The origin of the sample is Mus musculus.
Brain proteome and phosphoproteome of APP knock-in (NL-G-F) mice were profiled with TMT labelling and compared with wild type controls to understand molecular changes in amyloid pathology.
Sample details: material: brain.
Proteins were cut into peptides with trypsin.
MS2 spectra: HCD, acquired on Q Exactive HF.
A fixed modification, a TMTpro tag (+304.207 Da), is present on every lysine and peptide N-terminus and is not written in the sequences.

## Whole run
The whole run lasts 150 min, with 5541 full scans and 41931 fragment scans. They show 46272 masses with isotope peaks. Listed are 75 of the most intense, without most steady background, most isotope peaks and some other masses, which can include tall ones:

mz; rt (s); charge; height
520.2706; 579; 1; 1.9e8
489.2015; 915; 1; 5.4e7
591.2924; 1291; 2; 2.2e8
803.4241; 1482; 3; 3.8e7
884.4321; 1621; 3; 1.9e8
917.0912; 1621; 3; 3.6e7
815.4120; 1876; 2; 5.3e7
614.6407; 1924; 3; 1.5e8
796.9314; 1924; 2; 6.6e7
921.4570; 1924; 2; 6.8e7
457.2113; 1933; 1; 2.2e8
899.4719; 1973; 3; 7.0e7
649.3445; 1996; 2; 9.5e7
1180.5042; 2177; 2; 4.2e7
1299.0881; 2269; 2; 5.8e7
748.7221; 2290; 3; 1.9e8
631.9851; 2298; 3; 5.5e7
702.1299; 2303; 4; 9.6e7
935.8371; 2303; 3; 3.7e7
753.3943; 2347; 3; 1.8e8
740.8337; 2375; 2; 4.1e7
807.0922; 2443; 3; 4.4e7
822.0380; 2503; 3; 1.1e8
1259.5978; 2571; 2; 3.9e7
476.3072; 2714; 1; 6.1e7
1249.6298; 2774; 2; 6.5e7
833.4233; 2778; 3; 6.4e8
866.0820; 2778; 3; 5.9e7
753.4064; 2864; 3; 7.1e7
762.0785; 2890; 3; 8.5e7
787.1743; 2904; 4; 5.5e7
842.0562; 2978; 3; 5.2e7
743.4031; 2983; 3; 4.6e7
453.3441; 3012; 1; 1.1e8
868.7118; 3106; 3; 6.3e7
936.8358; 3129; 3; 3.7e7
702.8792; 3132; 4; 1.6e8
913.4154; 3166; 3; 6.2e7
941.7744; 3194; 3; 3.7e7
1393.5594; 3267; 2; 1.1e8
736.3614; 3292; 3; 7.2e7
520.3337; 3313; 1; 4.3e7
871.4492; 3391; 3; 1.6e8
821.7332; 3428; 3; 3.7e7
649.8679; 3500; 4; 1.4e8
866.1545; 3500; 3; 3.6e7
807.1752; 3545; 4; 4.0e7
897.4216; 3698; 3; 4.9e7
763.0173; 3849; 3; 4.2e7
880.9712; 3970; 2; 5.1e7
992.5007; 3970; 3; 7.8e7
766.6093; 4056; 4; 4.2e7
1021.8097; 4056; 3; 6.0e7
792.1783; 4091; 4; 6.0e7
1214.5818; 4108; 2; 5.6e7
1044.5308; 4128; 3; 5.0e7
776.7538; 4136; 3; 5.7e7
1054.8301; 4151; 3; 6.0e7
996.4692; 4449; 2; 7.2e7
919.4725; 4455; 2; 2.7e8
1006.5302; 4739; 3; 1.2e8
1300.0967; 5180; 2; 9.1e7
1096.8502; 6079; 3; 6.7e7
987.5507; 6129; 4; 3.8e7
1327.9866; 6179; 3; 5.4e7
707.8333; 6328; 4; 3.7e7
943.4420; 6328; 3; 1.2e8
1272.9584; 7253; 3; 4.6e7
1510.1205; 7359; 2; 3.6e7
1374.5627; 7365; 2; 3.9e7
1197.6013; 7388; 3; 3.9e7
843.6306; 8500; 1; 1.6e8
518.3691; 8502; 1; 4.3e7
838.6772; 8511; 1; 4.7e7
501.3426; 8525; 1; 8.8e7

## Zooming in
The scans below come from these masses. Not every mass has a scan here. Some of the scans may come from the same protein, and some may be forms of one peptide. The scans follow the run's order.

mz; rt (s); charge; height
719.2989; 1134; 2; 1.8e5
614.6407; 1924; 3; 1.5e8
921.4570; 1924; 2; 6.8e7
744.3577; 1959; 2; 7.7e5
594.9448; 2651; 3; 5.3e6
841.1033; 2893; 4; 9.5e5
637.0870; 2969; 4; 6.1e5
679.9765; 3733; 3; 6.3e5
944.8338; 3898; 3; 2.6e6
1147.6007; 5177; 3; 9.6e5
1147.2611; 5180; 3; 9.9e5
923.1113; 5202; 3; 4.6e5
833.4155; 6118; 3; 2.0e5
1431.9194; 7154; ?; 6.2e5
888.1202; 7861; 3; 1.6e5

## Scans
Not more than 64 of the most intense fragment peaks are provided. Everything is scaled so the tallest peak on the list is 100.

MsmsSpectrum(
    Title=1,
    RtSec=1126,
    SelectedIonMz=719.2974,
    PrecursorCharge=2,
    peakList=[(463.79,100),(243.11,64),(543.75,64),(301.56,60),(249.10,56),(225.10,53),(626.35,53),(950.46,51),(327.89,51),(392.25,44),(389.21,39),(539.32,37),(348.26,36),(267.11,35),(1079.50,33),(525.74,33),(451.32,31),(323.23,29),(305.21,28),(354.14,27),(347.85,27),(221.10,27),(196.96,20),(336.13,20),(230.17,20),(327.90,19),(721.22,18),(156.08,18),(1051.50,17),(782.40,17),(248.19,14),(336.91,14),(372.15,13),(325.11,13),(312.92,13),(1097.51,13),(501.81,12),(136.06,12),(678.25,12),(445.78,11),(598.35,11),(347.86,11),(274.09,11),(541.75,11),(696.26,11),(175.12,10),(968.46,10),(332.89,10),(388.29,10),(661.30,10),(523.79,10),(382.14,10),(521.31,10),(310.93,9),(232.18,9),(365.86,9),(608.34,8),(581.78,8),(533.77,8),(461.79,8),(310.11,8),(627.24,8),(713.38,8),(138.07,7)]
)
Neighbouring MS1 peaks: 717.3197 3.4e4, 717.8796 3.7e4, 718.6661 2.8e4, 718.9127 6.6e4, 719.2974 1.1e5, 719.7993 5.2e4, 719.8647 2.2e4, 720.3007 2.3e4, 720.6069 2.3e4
Annotated peaks: {"y2": 243.11, "y2-H2O": 225.10, "b3": 626.35, "b1": 392.25, "b2": 539.32, "whole tag": 305.21, "y3-H2O": 354.14, "b5-H3PO4": 782.40, "y3": 372.15, "b8-H3PO4": 1097.51, "a3": 598.35, "b7-H3PO4": 968.46, "DEH internal": 382.14, "b2-H2O": 521.31, "b3-H2O": 608.34, "y6-H3PO4": 627.24, "b4": 713.38}
Best match: SFSSS[Phospho]ADEHS (prob. 95%)

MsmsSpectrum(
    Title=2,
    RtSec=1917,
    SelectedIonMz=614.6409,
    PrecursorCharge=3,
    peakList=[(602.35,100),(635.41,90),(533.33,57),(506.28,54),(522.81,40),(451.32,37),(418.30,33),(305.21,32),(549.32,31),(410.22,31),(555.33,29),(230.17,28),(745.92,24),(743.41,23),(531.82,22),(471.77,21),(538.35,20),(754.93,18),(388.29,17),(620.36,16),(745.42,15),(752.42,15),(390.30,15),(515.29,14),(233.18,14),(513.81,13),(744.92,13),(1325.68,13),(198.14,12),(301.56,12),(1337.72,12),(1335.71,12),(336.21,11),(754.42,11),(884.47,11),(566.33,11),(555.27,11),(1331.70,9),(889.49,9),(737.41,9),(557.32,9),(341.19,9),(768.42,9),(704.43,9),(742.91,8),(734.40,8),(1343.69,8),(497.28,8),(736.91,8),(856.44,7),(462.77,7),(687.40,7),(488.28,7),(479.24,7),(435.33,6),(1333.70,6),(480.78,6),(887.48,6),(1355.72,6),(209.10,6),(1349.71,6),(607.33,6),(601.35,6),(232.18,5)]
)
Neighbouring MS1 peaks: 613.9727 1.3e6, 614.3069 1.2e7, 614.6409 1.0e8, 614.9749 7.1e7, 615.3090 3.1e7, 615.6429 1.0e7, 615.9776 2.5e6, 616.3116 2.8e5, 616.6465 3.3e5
Annotated peaks: {"b3-H3PO4": 602.35, "y3": 635.41, "b2": 533.33, "y7-H3PO4(2+)": 522.81, "y1": 451.32, "b1": 418.30, "whole tag": 305.21, "b6-H3PO4(2+)": 471.77, "y2": 538.35, "a1": 390.30, "b7-H3PO4(2+)": 555.27, "PSR internal": 341.19, "y4-H3PO4": 704.43}
Best match: LDS[Phospho]PSRS[Phospho]PSK (prob. 85%); else LDSPS[Phospho]RS[Phospho]PSK (prob. 15%)

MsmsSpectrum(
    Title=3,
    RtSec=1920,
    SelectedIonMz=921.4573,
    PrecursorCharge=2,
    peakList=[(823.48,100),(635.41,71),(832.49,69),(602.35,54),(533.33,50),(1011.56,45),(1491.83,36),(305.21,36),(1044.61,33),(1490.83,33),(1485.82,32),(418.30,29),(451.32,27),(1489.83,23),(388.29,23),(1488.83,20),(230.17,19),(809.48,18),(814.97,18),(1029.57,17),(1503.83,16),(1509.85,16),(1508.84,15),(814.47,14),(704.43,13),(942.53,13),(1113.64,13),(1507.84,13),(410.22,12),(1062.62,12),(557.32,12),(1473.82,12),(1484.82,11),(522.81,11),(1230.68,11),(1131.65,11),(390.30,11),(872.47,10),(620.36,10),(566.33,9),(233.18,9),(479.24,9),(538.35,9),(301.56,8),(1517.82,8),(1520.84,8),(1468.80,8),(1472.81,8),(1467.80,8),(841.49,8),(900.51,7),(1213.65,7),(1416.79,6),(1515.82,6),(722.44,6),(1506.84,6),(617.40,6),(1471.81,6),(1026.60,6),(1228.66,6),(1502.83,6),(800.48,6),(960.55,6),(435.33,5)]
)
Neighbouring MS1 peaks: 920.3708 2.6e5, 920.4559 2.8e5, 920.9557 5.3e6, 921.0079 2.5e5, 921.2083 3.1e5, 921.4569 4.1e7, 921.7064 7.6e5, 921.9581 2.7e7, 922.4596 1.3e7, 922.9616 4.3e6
Same neutral mass as scan 2, at another charge and at about the same time. Shared peaks include that scan's b1, b2, y1, y2 and y3.
Annotated peaks: {"y3": 635.41, "b3-H3PO4": 602.35, "b2": 533.33, "whole tag": 305.21, "y7-H3PO4": 1044.61, "b1": 418.30, "y1": 451.32, "y4-H3PO4": 704.43, "b6-H3PO4": 942.53, "y7-H3PO4(2+)": 522.81, "a1": 390.30, "p-H3PO4(2+)": 872.47, "y2": 538.35, "y3-H2O": 617.40}
Best match: LDS[Phospho]PSRS[Phospho]PSK (prob. 85%); else LDS[Phospho]PS[Phospho]RSPSK (prob. 10%)

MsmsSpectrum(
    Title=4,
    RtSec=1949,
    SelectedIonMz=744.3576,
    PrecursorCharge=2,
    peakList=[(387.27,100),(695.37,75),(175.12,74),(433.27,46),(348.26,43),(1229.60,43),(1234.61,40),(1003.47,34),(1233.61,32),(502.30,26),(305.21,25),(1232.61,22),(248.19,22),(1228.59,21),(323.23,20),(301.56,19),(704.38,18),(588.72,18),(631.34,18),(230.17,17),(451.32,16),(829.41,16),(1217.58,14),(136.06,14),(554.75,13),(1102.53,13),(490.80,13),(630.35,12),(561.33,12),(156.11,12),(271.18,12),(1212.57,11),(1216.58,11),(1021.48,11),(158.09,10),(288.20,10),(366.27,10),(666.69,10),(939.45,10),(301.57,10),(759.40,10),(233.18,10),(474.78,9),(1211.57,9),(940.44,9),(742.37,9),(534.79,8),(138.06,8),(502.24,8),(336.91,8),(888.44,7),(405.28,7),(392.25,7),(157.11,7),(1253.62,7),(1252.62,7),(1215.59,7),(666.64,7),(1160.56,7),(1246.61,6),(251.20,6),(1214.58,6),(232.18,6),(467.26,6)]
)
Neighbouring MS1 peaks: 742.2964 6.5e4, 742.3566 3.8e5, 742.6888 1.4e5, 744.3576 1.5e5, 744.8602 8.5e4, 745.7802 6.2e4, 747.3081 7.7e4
Annotated peaks: {"y3": 387.27, "p-H3PO4(2+)": 695.37, "y1": 175.12, "b1": 433.27, "b6-H3PO4": 1003.47, "y4": 502.30, "whole tag": 305.21, "y5": 631.34, "y7-H3PO4": 829.41, "b7-H3PO4": 1102.53, "b3-H3PO4": 630.35, "b2": 561.33, "y2-NH3": 271.18, "y1-NH3": 158.09, "y2": 288.20, "b4-H3PO4": 759.40, "y6-H2O": 742.37, "b5-H3PO4": 888.44, "a1": 405.28, "y1-H2O": 157.11}
Best match: QQS[Phospho]EEDVLR (prob. 99%)

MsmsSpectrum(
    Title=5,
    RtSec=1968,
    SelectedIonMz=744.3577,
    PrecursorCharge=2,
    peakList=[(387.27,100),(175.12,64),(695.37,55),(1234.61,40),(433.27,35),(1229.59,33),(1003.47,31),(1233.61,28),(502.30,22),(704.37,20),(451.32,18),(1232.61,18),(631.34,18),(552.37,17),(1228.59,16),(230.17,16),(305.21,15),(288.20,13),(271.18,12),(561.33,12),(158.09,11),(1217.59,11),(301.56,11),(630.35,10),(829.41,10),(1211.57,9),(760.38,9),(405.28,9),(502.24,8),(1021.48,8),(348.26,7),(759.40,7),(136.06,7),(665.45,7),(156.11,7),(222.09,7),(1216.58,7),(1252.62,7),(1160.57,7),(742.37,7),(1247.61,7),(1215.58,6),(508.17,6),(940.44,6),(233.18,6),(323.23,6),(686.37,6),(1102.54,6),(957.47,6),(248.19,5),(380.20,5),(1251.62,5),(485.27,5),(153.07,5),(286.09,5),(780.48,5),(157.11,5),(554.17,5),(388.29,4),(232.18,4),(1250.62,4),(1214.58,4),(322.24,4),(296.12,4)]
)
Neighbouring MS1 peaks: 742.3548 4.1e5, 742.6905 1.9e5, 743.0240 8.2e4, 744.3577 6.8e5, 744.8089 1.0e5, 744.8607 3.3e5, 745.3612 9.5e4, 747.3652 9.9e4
The same precursor as scan 4 and at about the same time. Recurring here: that scan's b1, b2, y1, y2, y3, y4 and y5.
Annotated peaks: {"y3": 387.27, "y1": 175.12, "p-H3PO4(2+)": 695.37, "b1": 433.27, "b6-H3PO4": 1003.47, "y4": 502.30, "y5": 631.34, "whole tag": 305.21, "y2": 288.20, "y2-NH3": 271.18, "b2": 561.33, "y1-NH3": 158.09, "b3-H3PO4": 630.35, "y7-H3PO4": 829.41, "y6": 760.38, "a1": 405.28, "b4-H3PO4": 759.40, "y6-H2O": 742.37, "b7-H3PO4": 1102.54, "y8-H3PO4": 957.47, "y4-NH3": 485.27, "y1-H2O": 157.11}
Best match: QQS[Phospho]EEDVLR (prob. 99%)

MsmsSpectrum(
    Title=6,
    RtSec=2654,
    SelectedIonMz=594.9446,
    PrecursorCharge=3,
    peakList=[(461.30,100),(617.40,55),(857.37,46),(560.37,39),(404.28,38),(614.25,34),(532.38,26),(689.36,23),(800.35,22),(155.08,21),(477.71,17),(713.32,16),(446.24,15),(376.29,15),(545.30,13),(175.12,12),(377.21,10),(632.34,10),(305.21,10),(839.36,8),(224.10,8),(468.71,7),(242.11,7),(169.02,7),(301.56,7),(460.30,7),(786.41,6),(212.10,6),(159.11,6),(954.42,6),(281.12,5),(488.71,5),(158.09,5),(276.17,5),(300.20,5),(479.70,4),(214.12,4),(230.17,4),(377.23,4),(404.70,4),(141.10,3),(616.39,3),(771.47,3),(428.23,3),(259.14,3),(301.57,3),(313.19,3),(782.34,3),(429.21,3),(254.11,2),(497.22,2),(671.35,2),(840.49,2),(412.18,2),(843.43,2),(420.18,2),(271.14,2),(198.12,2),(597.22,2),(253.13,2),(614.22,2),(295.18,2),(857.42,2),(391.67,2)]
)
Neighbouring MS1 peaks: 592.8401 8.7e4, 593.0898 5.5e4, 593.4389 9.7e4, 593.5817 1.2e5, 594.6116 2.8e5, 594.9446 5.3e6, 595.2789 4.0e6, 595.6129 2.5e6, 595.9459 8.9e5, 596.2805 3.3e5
Annotated peaks: none made
Best match: unassigned

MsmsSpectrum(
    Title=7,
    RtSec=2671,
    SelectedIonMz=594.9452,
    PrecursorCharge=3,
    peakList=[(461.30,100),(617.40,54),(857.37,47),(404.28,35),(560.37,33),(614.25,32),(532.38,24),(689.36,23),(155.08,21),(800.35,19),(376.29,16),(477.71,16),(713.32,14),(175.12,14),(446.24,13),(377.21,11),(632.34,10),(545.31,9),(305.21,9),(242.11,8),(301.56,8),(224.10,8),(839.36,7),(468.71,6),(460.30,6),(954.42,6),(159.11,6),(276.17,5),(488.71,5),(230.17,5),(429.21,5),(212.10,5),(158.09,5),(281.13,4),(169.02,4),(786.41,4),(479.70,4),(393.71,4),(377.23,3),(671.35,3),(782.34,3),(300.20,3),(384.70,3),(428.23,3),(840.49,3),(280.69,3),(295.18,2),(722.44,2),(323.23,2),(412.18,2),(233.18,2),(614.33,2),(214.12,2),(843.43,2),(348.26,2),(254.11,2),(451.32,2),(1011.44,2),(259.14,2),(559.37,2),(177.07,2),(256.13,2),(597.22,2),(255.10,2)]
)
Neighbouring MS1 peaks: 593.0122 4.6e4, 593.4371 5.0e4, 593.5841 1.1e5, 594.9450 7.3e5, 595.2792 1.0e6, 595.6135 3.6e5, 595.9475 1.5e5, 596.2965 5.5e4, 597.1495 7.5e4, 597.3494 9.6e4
Annotated peaks: none made
Best match: no peptide assigned

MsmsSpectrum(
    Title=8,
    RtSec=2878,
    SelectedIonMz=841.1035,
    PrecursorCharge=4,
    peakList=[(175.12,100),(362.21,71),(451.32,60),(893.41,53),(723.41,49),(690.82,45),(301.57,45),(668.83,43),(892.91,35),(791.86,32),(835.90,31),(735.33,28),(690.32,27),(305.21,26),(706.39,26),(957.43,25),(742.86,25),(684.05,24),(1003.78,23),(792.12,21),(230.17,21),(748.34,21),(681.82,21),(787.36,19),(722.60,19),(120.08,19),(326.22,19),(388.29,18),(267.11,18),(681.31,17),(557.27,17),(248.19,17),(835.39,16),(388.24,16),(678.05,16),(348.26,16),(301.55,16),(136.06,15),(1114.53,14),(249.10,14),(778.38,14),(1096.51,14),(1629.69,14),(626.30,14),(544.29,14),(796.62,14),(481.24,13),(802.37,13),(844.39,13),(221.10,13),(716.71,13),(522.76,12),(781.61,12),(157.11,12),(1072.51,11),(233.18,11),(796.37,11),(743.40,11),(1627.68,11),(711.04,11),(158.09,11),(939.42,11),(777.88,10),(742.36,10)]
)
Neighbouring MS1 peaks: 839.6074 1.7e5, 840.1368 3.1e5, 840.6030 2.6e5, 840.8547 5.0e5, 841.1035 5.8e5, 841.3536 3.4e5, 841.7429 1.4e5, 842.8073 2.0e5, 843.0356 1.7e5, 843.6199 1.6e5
Annotated peaks: {"y1": 175.12, "b3(2+)": 362.21, "b13(2+) M+1": 893.41, "b3": 723.41, "b9(2+)": 668.83, "b13(2+)": 892.91, "b12(2+) M+1": 835.90, "whole tag": 305.21, "b3-NH3": 706.39, "b14(2+)": 957.43, "b10(2+) M+1": 742.86, "immonium F": 120.08, "b12(2+)": 835.39, "y3": 388.24, "b11(2+) M+1": 778.38, "y8(2+)": 481.24, "y7-H2O": 844.39, "y9-H3PO4(2+)": 522.76, "y1-H2O": 157.11, "y1-NH3": 158.09, "b11(2+)": 777.88, "b10(2+)": 742.36}
Best match: FRDPGSENEFADDEHS[Phospho]T[Phospho]VEESEGRR picked at isotope +2 (prob. 65%); else FRDPGSENEFADDEHS[Phospho]TVEES[Phospho]EGRR picked at isotope +2 (prob. 20%)

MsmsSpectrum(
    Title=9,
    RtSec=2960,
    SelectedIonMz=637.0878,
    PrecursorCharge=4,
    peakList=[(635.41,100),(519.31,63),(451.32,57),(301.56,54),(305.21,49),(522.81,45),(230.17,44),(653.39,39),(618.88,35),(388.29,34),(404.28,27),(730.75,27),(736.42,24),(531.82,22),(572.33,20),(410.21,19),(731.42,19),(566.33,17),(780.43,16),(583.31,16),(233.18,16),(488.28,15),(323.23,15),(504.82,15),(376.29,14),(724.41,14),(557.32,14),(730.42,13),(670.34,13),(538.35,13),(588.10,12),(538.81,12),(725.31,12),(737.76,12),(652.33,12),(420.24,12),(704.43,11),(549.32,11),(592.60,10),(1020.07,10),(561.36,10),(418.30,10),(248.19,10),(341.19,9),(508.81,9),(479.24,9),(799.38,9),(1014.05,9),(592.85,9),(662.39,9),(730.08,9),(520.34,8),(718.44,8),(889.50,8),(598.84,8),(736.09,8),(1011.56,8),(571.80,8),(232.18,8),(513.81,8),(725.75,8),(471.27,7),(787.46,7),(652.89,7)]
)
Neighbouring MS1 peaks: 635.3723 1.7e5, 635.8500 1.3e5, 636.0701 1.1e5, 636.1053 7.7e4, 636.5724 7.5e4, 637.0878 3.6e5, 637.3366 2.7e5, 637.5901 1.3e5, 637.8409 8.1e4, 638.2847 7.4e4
Against scan 2, this peptide measures about 703.42 Da heavier. Shared peaks include that scan's y1, y2 and y3.
Annotated peaks: {"y3": 635.41, "b2": 519.31, "y1": 451.32, "whole tag": 305.21, "y7-H3PO4(2+)": 522.81, "b7-H3PO4(2+)": 653.39, "b6(2+)": 618.88, "b1": 404.28, "b4(2+)": 504.82, "a1": 376.29, "y2": 538.35, "y4-H3PO4": 704.43, "b5(2+)": 561.36, "PSR internal": 341.19, "y2-H2O": 520.34, "DGKL internal": 718.44, "y7(2+)": 571.80}
Best match: VDGKLDS[Phospho]PSRS[Phospho]PSK (prob. 85%); else VDGKLDS[Phospho]PS[Phospho]RSPSK (prob. 10%)

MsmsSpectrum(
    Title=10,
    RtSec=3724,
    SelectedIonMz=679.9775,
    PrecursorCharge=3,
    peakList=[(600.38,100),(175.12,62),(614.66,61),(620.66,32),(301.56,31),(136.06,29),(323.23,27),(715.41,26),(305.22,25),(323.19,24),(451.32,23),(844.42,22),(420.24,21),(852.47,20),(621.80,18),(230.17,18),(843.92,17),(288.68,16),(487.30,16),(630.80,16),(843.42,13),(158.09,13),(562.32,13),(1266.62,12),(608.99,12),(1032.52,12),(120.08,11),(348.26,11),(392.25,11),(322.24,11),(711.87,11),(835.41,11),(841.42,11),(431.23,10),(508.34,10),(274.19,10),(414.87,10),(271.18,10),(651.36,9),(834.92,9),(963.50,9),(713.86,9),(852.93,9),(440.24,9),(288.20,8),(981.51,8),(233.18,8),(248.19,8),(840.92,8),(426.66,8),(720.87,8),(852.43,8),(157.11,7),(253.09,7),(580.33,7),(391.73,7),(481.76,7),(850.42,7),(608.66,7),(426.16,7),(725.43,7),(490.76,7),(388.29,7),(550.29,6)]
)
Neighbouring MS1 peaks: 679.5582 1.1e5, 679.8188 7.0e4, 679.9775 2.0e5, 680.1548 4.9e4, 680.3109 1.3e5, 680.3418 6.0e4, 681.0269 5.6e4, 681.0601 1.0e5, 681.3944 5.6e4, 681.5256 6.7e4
Annotated peaks: {"y5": 600.38, "y1": 175.12, "y6": 715.41, "whole tag": 305.22, "b3-H3PO4(2+)": 323.19, "b1": 420.24, "y7": 852.47, "b2(2+)": 288.68, "y4": 487.30, "y1-NH3": 158.09, "immonium F": 120.08, "a1": 392.25, "y2-NH3": 271.18, "y8-H2O": 963.50, "y2": 288.20, "y8": 981.51, "y1-H2O": 157.11}
Best match: DRS[Phospho]FS[Phospho]EHDLAQLR (prob. 99%)

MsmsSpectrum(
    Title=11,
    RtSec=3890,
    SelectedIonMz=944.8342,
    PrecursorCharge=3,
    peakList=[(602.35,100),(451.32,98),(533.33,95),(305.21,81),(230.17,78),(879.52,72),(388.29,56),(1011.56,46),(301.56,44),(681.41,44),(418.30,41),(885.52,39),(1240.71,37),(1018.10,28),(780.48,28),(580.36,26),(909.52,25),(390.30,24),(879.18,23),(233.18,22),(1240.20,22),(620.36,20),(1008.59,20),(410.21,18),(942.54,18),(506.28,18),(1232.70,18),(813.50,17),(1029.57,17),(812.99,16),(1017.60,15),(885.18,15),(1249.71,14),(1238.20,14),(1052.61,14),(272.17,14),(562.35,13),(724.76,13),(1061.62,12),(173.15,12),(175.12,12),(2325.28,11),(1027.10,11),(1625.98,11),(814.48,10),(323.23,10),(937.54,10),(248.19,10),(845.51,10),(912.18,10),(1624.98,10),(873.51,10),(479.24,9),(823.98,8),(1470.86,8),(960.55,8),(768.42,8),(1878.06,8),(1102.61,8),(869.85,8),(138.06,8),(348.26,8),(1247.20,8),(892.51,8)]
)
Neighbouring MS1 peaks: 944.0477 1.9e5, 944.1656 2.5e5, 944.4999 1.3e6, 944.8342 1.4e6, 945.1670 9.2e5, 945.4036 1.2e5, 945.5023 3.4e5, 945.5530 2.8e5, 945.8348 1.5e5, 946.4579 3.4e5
Annotated peaks: {"b3-H3PO4": 602.35, "y1": 451.32, "b2": 533.33, "whole tag": 305.21, "y3": 681.41, "b1": 418.30, "y13-H3PO4(2+) M+1": 1018.10, "y4": 780.48, "y2": 580.36, "y5": 909.52, "a1": 390.30, "y6": 1008.59, "b6-H3PO4": 942.54, "y9(2+) M+1": 813.50, "y9(2+)": 812.99, "y13-H3PO4(2+)": 1017.60, "y2-H2O": 562.35, "y9 M+1": 1625.98, "PSKVE internal": 845.51, "y9": 1624.98}
Best match: LDS[Phospho]PSRS[Phospho]PSKVEVTEK picked at isotope +1 (prob. 45%); else LDSPSRS[Phospho]PS[Phospho]KVEVTEK picked at isotope +1 (prob. 30%); else LDSPS[Phospho]RS[Phospho]PSKVEVTEK picked at isotope +1 (prob. 20%)

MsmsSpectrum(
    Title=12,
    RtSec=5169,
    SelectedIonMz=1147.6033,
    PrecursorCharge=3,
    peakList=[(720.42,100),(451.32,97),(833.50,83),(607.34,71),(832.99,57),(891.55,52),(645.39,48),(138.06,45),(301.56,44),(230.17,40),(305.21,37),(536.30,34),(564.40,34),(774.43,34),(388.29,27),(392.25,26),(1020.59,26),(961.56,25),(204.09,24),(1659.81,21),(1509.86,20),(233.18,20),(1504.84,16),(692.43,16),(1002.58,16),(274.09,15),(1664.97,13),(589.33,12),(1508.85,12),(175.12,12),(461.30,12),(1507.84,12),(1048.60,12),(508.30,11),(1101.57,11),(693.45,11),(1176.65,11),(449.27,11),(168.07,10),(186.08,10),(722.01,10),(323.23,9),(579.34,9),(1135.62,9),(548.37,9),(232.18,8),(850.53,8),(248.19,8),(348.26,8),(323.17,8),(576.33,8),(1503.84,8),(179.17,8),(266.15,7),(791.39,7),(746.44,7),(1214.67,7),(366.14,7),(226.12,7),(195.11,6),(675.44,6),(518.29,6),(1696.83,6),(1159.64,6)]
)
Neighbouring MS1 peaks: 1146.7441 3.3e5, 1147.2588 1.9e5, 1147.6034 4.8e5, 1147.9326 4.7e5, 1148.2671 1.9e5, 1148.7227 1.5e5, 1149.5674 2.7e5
Annotated peaks: {"b5": 720.42, "y1": 451.32, "b6": 833.50, "b4": 607.34, "y9(2+)": 832.99, "y5": 891.55, "DPK internal": 645.39, "whole tag": 305.21, "b3": 536.30, "y2": 564.40, "EDPK internal": 774.43, "b1": 392.25, "y6": 1020.59, "b7": 961.56, "a5": 692.43, "y6-H2O": 1002.58, "y9": 1664.97, "b4-H2O": 589.33, "b8": 1048.60, "a3": 508.30, "y3": 693.45, "b9": 1176.65, "b2": 449.27, "a4": 579.34, "y7": 1135.62, "y3-H2O": 675.44, "b3-H2O": 518.29}
Best match: SGSALLQSQSS[Phospho]TEDPKDEPTELK picked at isotope +1 (prob. 35%); else SGSALLQSQS[Phospho]STEDPKDEPTELK picked at isotope +1 (prob. 35%); else SGSALLQSQSST[Phospho]EDPKDEPTELK picked at isotope +1 (prob. 20%)

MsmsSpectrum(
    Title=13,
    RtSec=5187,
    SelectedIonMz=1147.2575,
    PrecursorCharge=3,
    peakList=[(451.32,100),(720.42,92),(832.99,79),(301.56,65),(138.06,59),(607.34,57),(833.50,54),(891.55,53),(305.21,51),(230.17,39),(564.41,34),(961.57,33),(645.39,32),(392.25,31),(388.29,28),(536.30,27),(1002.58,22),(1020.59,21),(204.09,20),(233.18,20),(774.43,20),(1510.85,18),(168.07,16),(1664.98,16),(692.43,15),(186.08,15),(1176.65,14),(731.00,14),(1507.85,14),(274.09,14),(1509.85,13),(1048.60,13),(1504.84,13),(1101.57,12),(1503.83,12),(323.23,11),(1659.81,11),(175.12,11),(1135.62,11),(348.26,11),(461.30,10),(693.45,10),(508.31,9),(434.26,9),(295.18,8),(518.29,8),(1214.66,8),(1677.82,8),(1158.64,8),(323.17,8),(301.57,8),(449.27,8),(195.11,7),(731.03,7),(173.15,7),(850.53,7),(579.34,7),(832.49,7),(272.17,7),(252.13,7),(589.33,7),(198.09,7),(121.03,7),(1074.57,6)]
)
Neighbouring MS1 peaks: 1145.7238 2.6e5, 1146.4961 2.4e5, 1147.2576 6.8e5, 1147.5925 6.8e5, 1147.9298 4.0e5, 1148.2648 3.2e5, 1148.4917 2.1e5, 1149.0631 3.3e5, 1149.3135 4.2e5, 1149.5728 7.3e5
Annotated peaks: {"y1": 451.32, "b5": 720.42, "y9(2+)": 832.99, "b4": 607.34, "b6": 833.50, "y5": 891.55, "whole tag": 305.21, "y2": 564.41, "b7": 961.57, "DPK internal": 645.39, "b1": 392.25, "b3": 536.30, "y6-H2O": 1002.58, "y6": 1020.59, "EDPK internal": 774.43, "y9": 1664.98, "a5": 692.43, "b9": 1176.65, "b8": 1048.60, "y7": 1135.62, "y3": 693.45, "a3": 508.31, "b3-H2O": 518.29, "b14-H3PO4": 1677.82, "b9-H2O": 1158.64, "b2": 449.27, "a4": 579.34, "b4-H2O": 589.33}
Best match: SGSALLQSQSS[Phospho]TEDPKDEPTELK (prob. 50%); else SGSALLQSQSST[Phospho]EDPKDEPTELK (prob. 25%); else SGSALLQSQS[Phospho]STEDPKDEPTELK (prob. 25%)

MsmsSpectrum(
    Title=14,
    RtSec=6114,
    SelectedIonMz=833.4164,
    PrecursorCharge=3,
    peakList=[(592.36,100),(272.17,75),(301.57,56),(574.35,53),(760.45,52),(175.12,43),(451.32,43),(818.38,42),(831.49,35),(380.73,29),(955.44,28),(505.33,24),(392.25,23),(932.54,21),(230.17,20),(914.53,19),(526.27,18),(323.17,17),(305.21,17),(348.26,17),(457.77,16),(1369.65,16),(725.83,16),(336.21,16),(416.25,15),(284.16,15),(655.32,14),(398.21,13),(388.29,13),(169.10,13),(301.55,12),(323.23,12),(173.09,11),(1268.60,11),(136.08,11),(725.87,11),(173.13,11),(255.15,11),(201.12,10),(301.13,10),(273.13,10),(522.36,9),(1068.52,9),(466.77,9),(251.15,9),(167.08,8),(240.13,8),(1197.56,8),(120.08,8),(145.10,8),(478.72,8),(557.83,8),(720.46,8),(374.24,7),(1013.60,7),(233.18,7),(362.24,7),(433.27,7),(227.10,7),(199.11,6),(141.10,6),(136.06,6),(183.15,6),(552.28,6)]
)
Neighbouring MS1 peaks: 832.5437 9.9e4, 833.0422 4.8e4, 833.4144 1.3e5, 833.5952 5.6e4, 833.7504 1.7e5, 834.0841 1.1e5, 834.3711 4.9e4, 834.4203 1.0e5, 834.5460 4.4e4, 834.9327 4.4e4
Annotated peaks: {"b3": 592.36, "y2": 272.17, "b3-H2O": 574.35, "b5": 760.45, "y1": 175.12, "y7-H3PO4": 818.38, "b6": 831.49, "y8-H3PO4": 955.44, "b2": 505.33, "b1": 392.25, "b7": 932.54, "b7-H2O": 914.53, "y5-H3PO4": 526.27, "whole tag": 305.21, "y12-H3PO4": 1369.65, "y6-H3PO4": 655.32, "y4-H3PO4": 398.21, "PA internal": 169.10, "AT internal": 173.09, "y11-H3PO4": 1268.60, "immonium Y": 136.08, "LS-CO internal": 173.13, "y2-NH3": 255.15, "LS internal": 201.12, "HY internal": 301.13, "HY-CO internal": 273.13, "y9-H3PO4": 1068.52, "LH internal": 251.15, "PAA internal": 240.13, "y10-H3PO4": 1197.56, "AT-CO internal": 145.10, "b8-H2O": 1013.60, "PA-CO internal": 141.10}
Best match: SLSPAATVTAELHYEQGS[Phospho]PR (prob. 99%)

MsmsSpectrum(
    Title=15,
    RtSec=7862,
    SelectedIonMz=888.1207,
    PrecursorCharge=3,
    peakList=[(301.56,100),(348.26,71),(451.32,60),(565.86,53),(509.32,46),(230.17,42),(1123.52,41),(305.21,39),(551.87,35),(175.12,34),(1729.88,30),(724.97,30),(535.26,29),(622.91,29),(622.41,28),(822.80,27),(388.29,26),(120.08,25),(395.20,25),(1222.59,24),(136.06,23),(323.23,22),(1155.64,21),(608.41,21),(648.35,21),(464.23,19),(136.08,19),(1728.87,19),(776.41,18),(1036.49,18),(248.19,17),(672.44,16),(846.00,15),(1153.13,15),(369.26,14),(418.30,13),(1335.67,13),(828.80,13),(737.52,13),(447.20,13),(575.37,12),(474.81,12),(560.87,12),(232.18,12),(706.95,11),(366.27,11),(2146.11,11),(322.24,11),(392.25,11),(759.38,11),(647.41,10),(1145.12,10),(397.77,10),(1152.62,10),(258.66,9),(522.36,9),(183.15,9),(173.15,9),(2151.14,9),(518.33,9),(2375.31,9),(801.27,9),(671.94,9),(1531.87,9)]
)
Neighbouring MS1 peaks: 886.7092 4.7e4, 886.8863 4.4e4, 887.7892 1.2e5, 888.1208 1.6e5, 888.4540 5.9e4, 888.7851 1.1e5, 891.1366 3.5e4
Annotated peaks: {"b6-H3PO4(2+)": 565.86, "b5-H3PO4(2+)": 509.32, "y10-H3PO4": 1123.52, "whole tag": 305.21, "y1": 175.12, "y5-H3PO4": 535.26, "b7-H3PO4(2+) M+1": 622.91, "b7-H3PO4(2+)": 622.41, "y3": 395.20, "y11-H3PO4": 1222.59, "y6-H3PO4": 648.35, "y4-H3PO4": 464.23, "immonium Y": 136.08, "y7-H3PO4": 776.41, "y9-H3PO4": 1036.49, "b8-H3PO4(2+) M+1": 672.44, "b1(2+)": 369.26, "y12-H3PO4": 1335.67, "b1": 737.52, "b4(2+)": 474.81, "b2(2+)": 397.77, "b8-H3PO4(2+)": 671.94}
Best match: KGPGS[Phospho]LLVSMEQLAS[Phospho]YGR picked at isotope +1 (prob. 99%)

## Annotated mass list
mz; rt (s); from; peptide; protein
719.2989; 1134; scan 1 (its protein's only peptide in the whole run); SFSSS[Phospho]ADEHS; Sgtb (rests on one peptide)
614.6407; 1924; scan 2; LDS[Phospho]PSRS[Phospho]PSK (site uncertain); C2cd2l
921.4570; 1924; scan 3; LDS[Phospho]PSRS[Phospho]PSK (site uncertain); C2cd2l
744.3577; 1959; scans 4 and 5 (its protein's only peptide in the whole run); QQS[Phospho]EEDVLR; Celf5 (rests on one peptide)
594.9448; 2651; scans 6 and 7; unassigned; -
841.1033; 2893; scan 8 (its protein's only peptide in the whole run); FRDPGSENEFADDEHS[Phospho]T[Phospho]VEESEGRR picked at isotope +2 (site uncertain); Scn8a (rests on one peptide)
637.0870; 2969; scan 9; VDGKLDS[Phospho]PSRS[Phospho]PSK (site uncertain); C2cd2l
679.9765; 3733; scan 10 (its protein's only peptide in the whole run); DRS[Phospho]FS[Phospho]EHDLAQLR; Spire2 (rests on one peptide)
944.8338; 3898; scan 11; LDS[Phospho]PSRS[Phospho]PSKVEVTEK picked at isotope +1 (site uncertain); C2cd2l
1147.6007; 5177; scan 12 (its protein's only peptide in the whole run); SGSALLQSQSS[Phospho]TEDPKDEPTELK picked at isotope +1 (site uncertain); Rnf20 (rests on one peptide)
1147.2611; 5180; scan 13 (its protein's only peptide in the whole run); SGSALLQSQSS[Phospho]TEDPKDEPTELK (site uncertain); Rnf20 (rests on one peptide)
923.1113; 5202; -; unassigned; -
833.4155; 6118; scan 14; SLSPAATVTAELHYEQGS[Phospho]PR; C2cd2l
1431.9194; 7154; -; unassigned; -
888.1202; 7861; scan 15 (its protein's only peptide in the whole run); KGPGS[Phospho]LLVSMEQLAS[Phospho]YGR picked at isotope +1; Scn8a (rests on one peptide)

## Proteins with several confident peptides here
- Scans 2, 3, 9, 11 and 14: 4 peptides of Phospholipid transfer protein C2CD2L (C2cd2l, Q80X80). These scans cover residues 394-413 and 458-477 of its 706 residues.
- Scans 8 and 15: 2 peptides of Sodium channel protein type 8 subunit alpha (Scn8a, Q9WTU3). These scans cover residues 574-598 and 674-691 of its 1978 residues.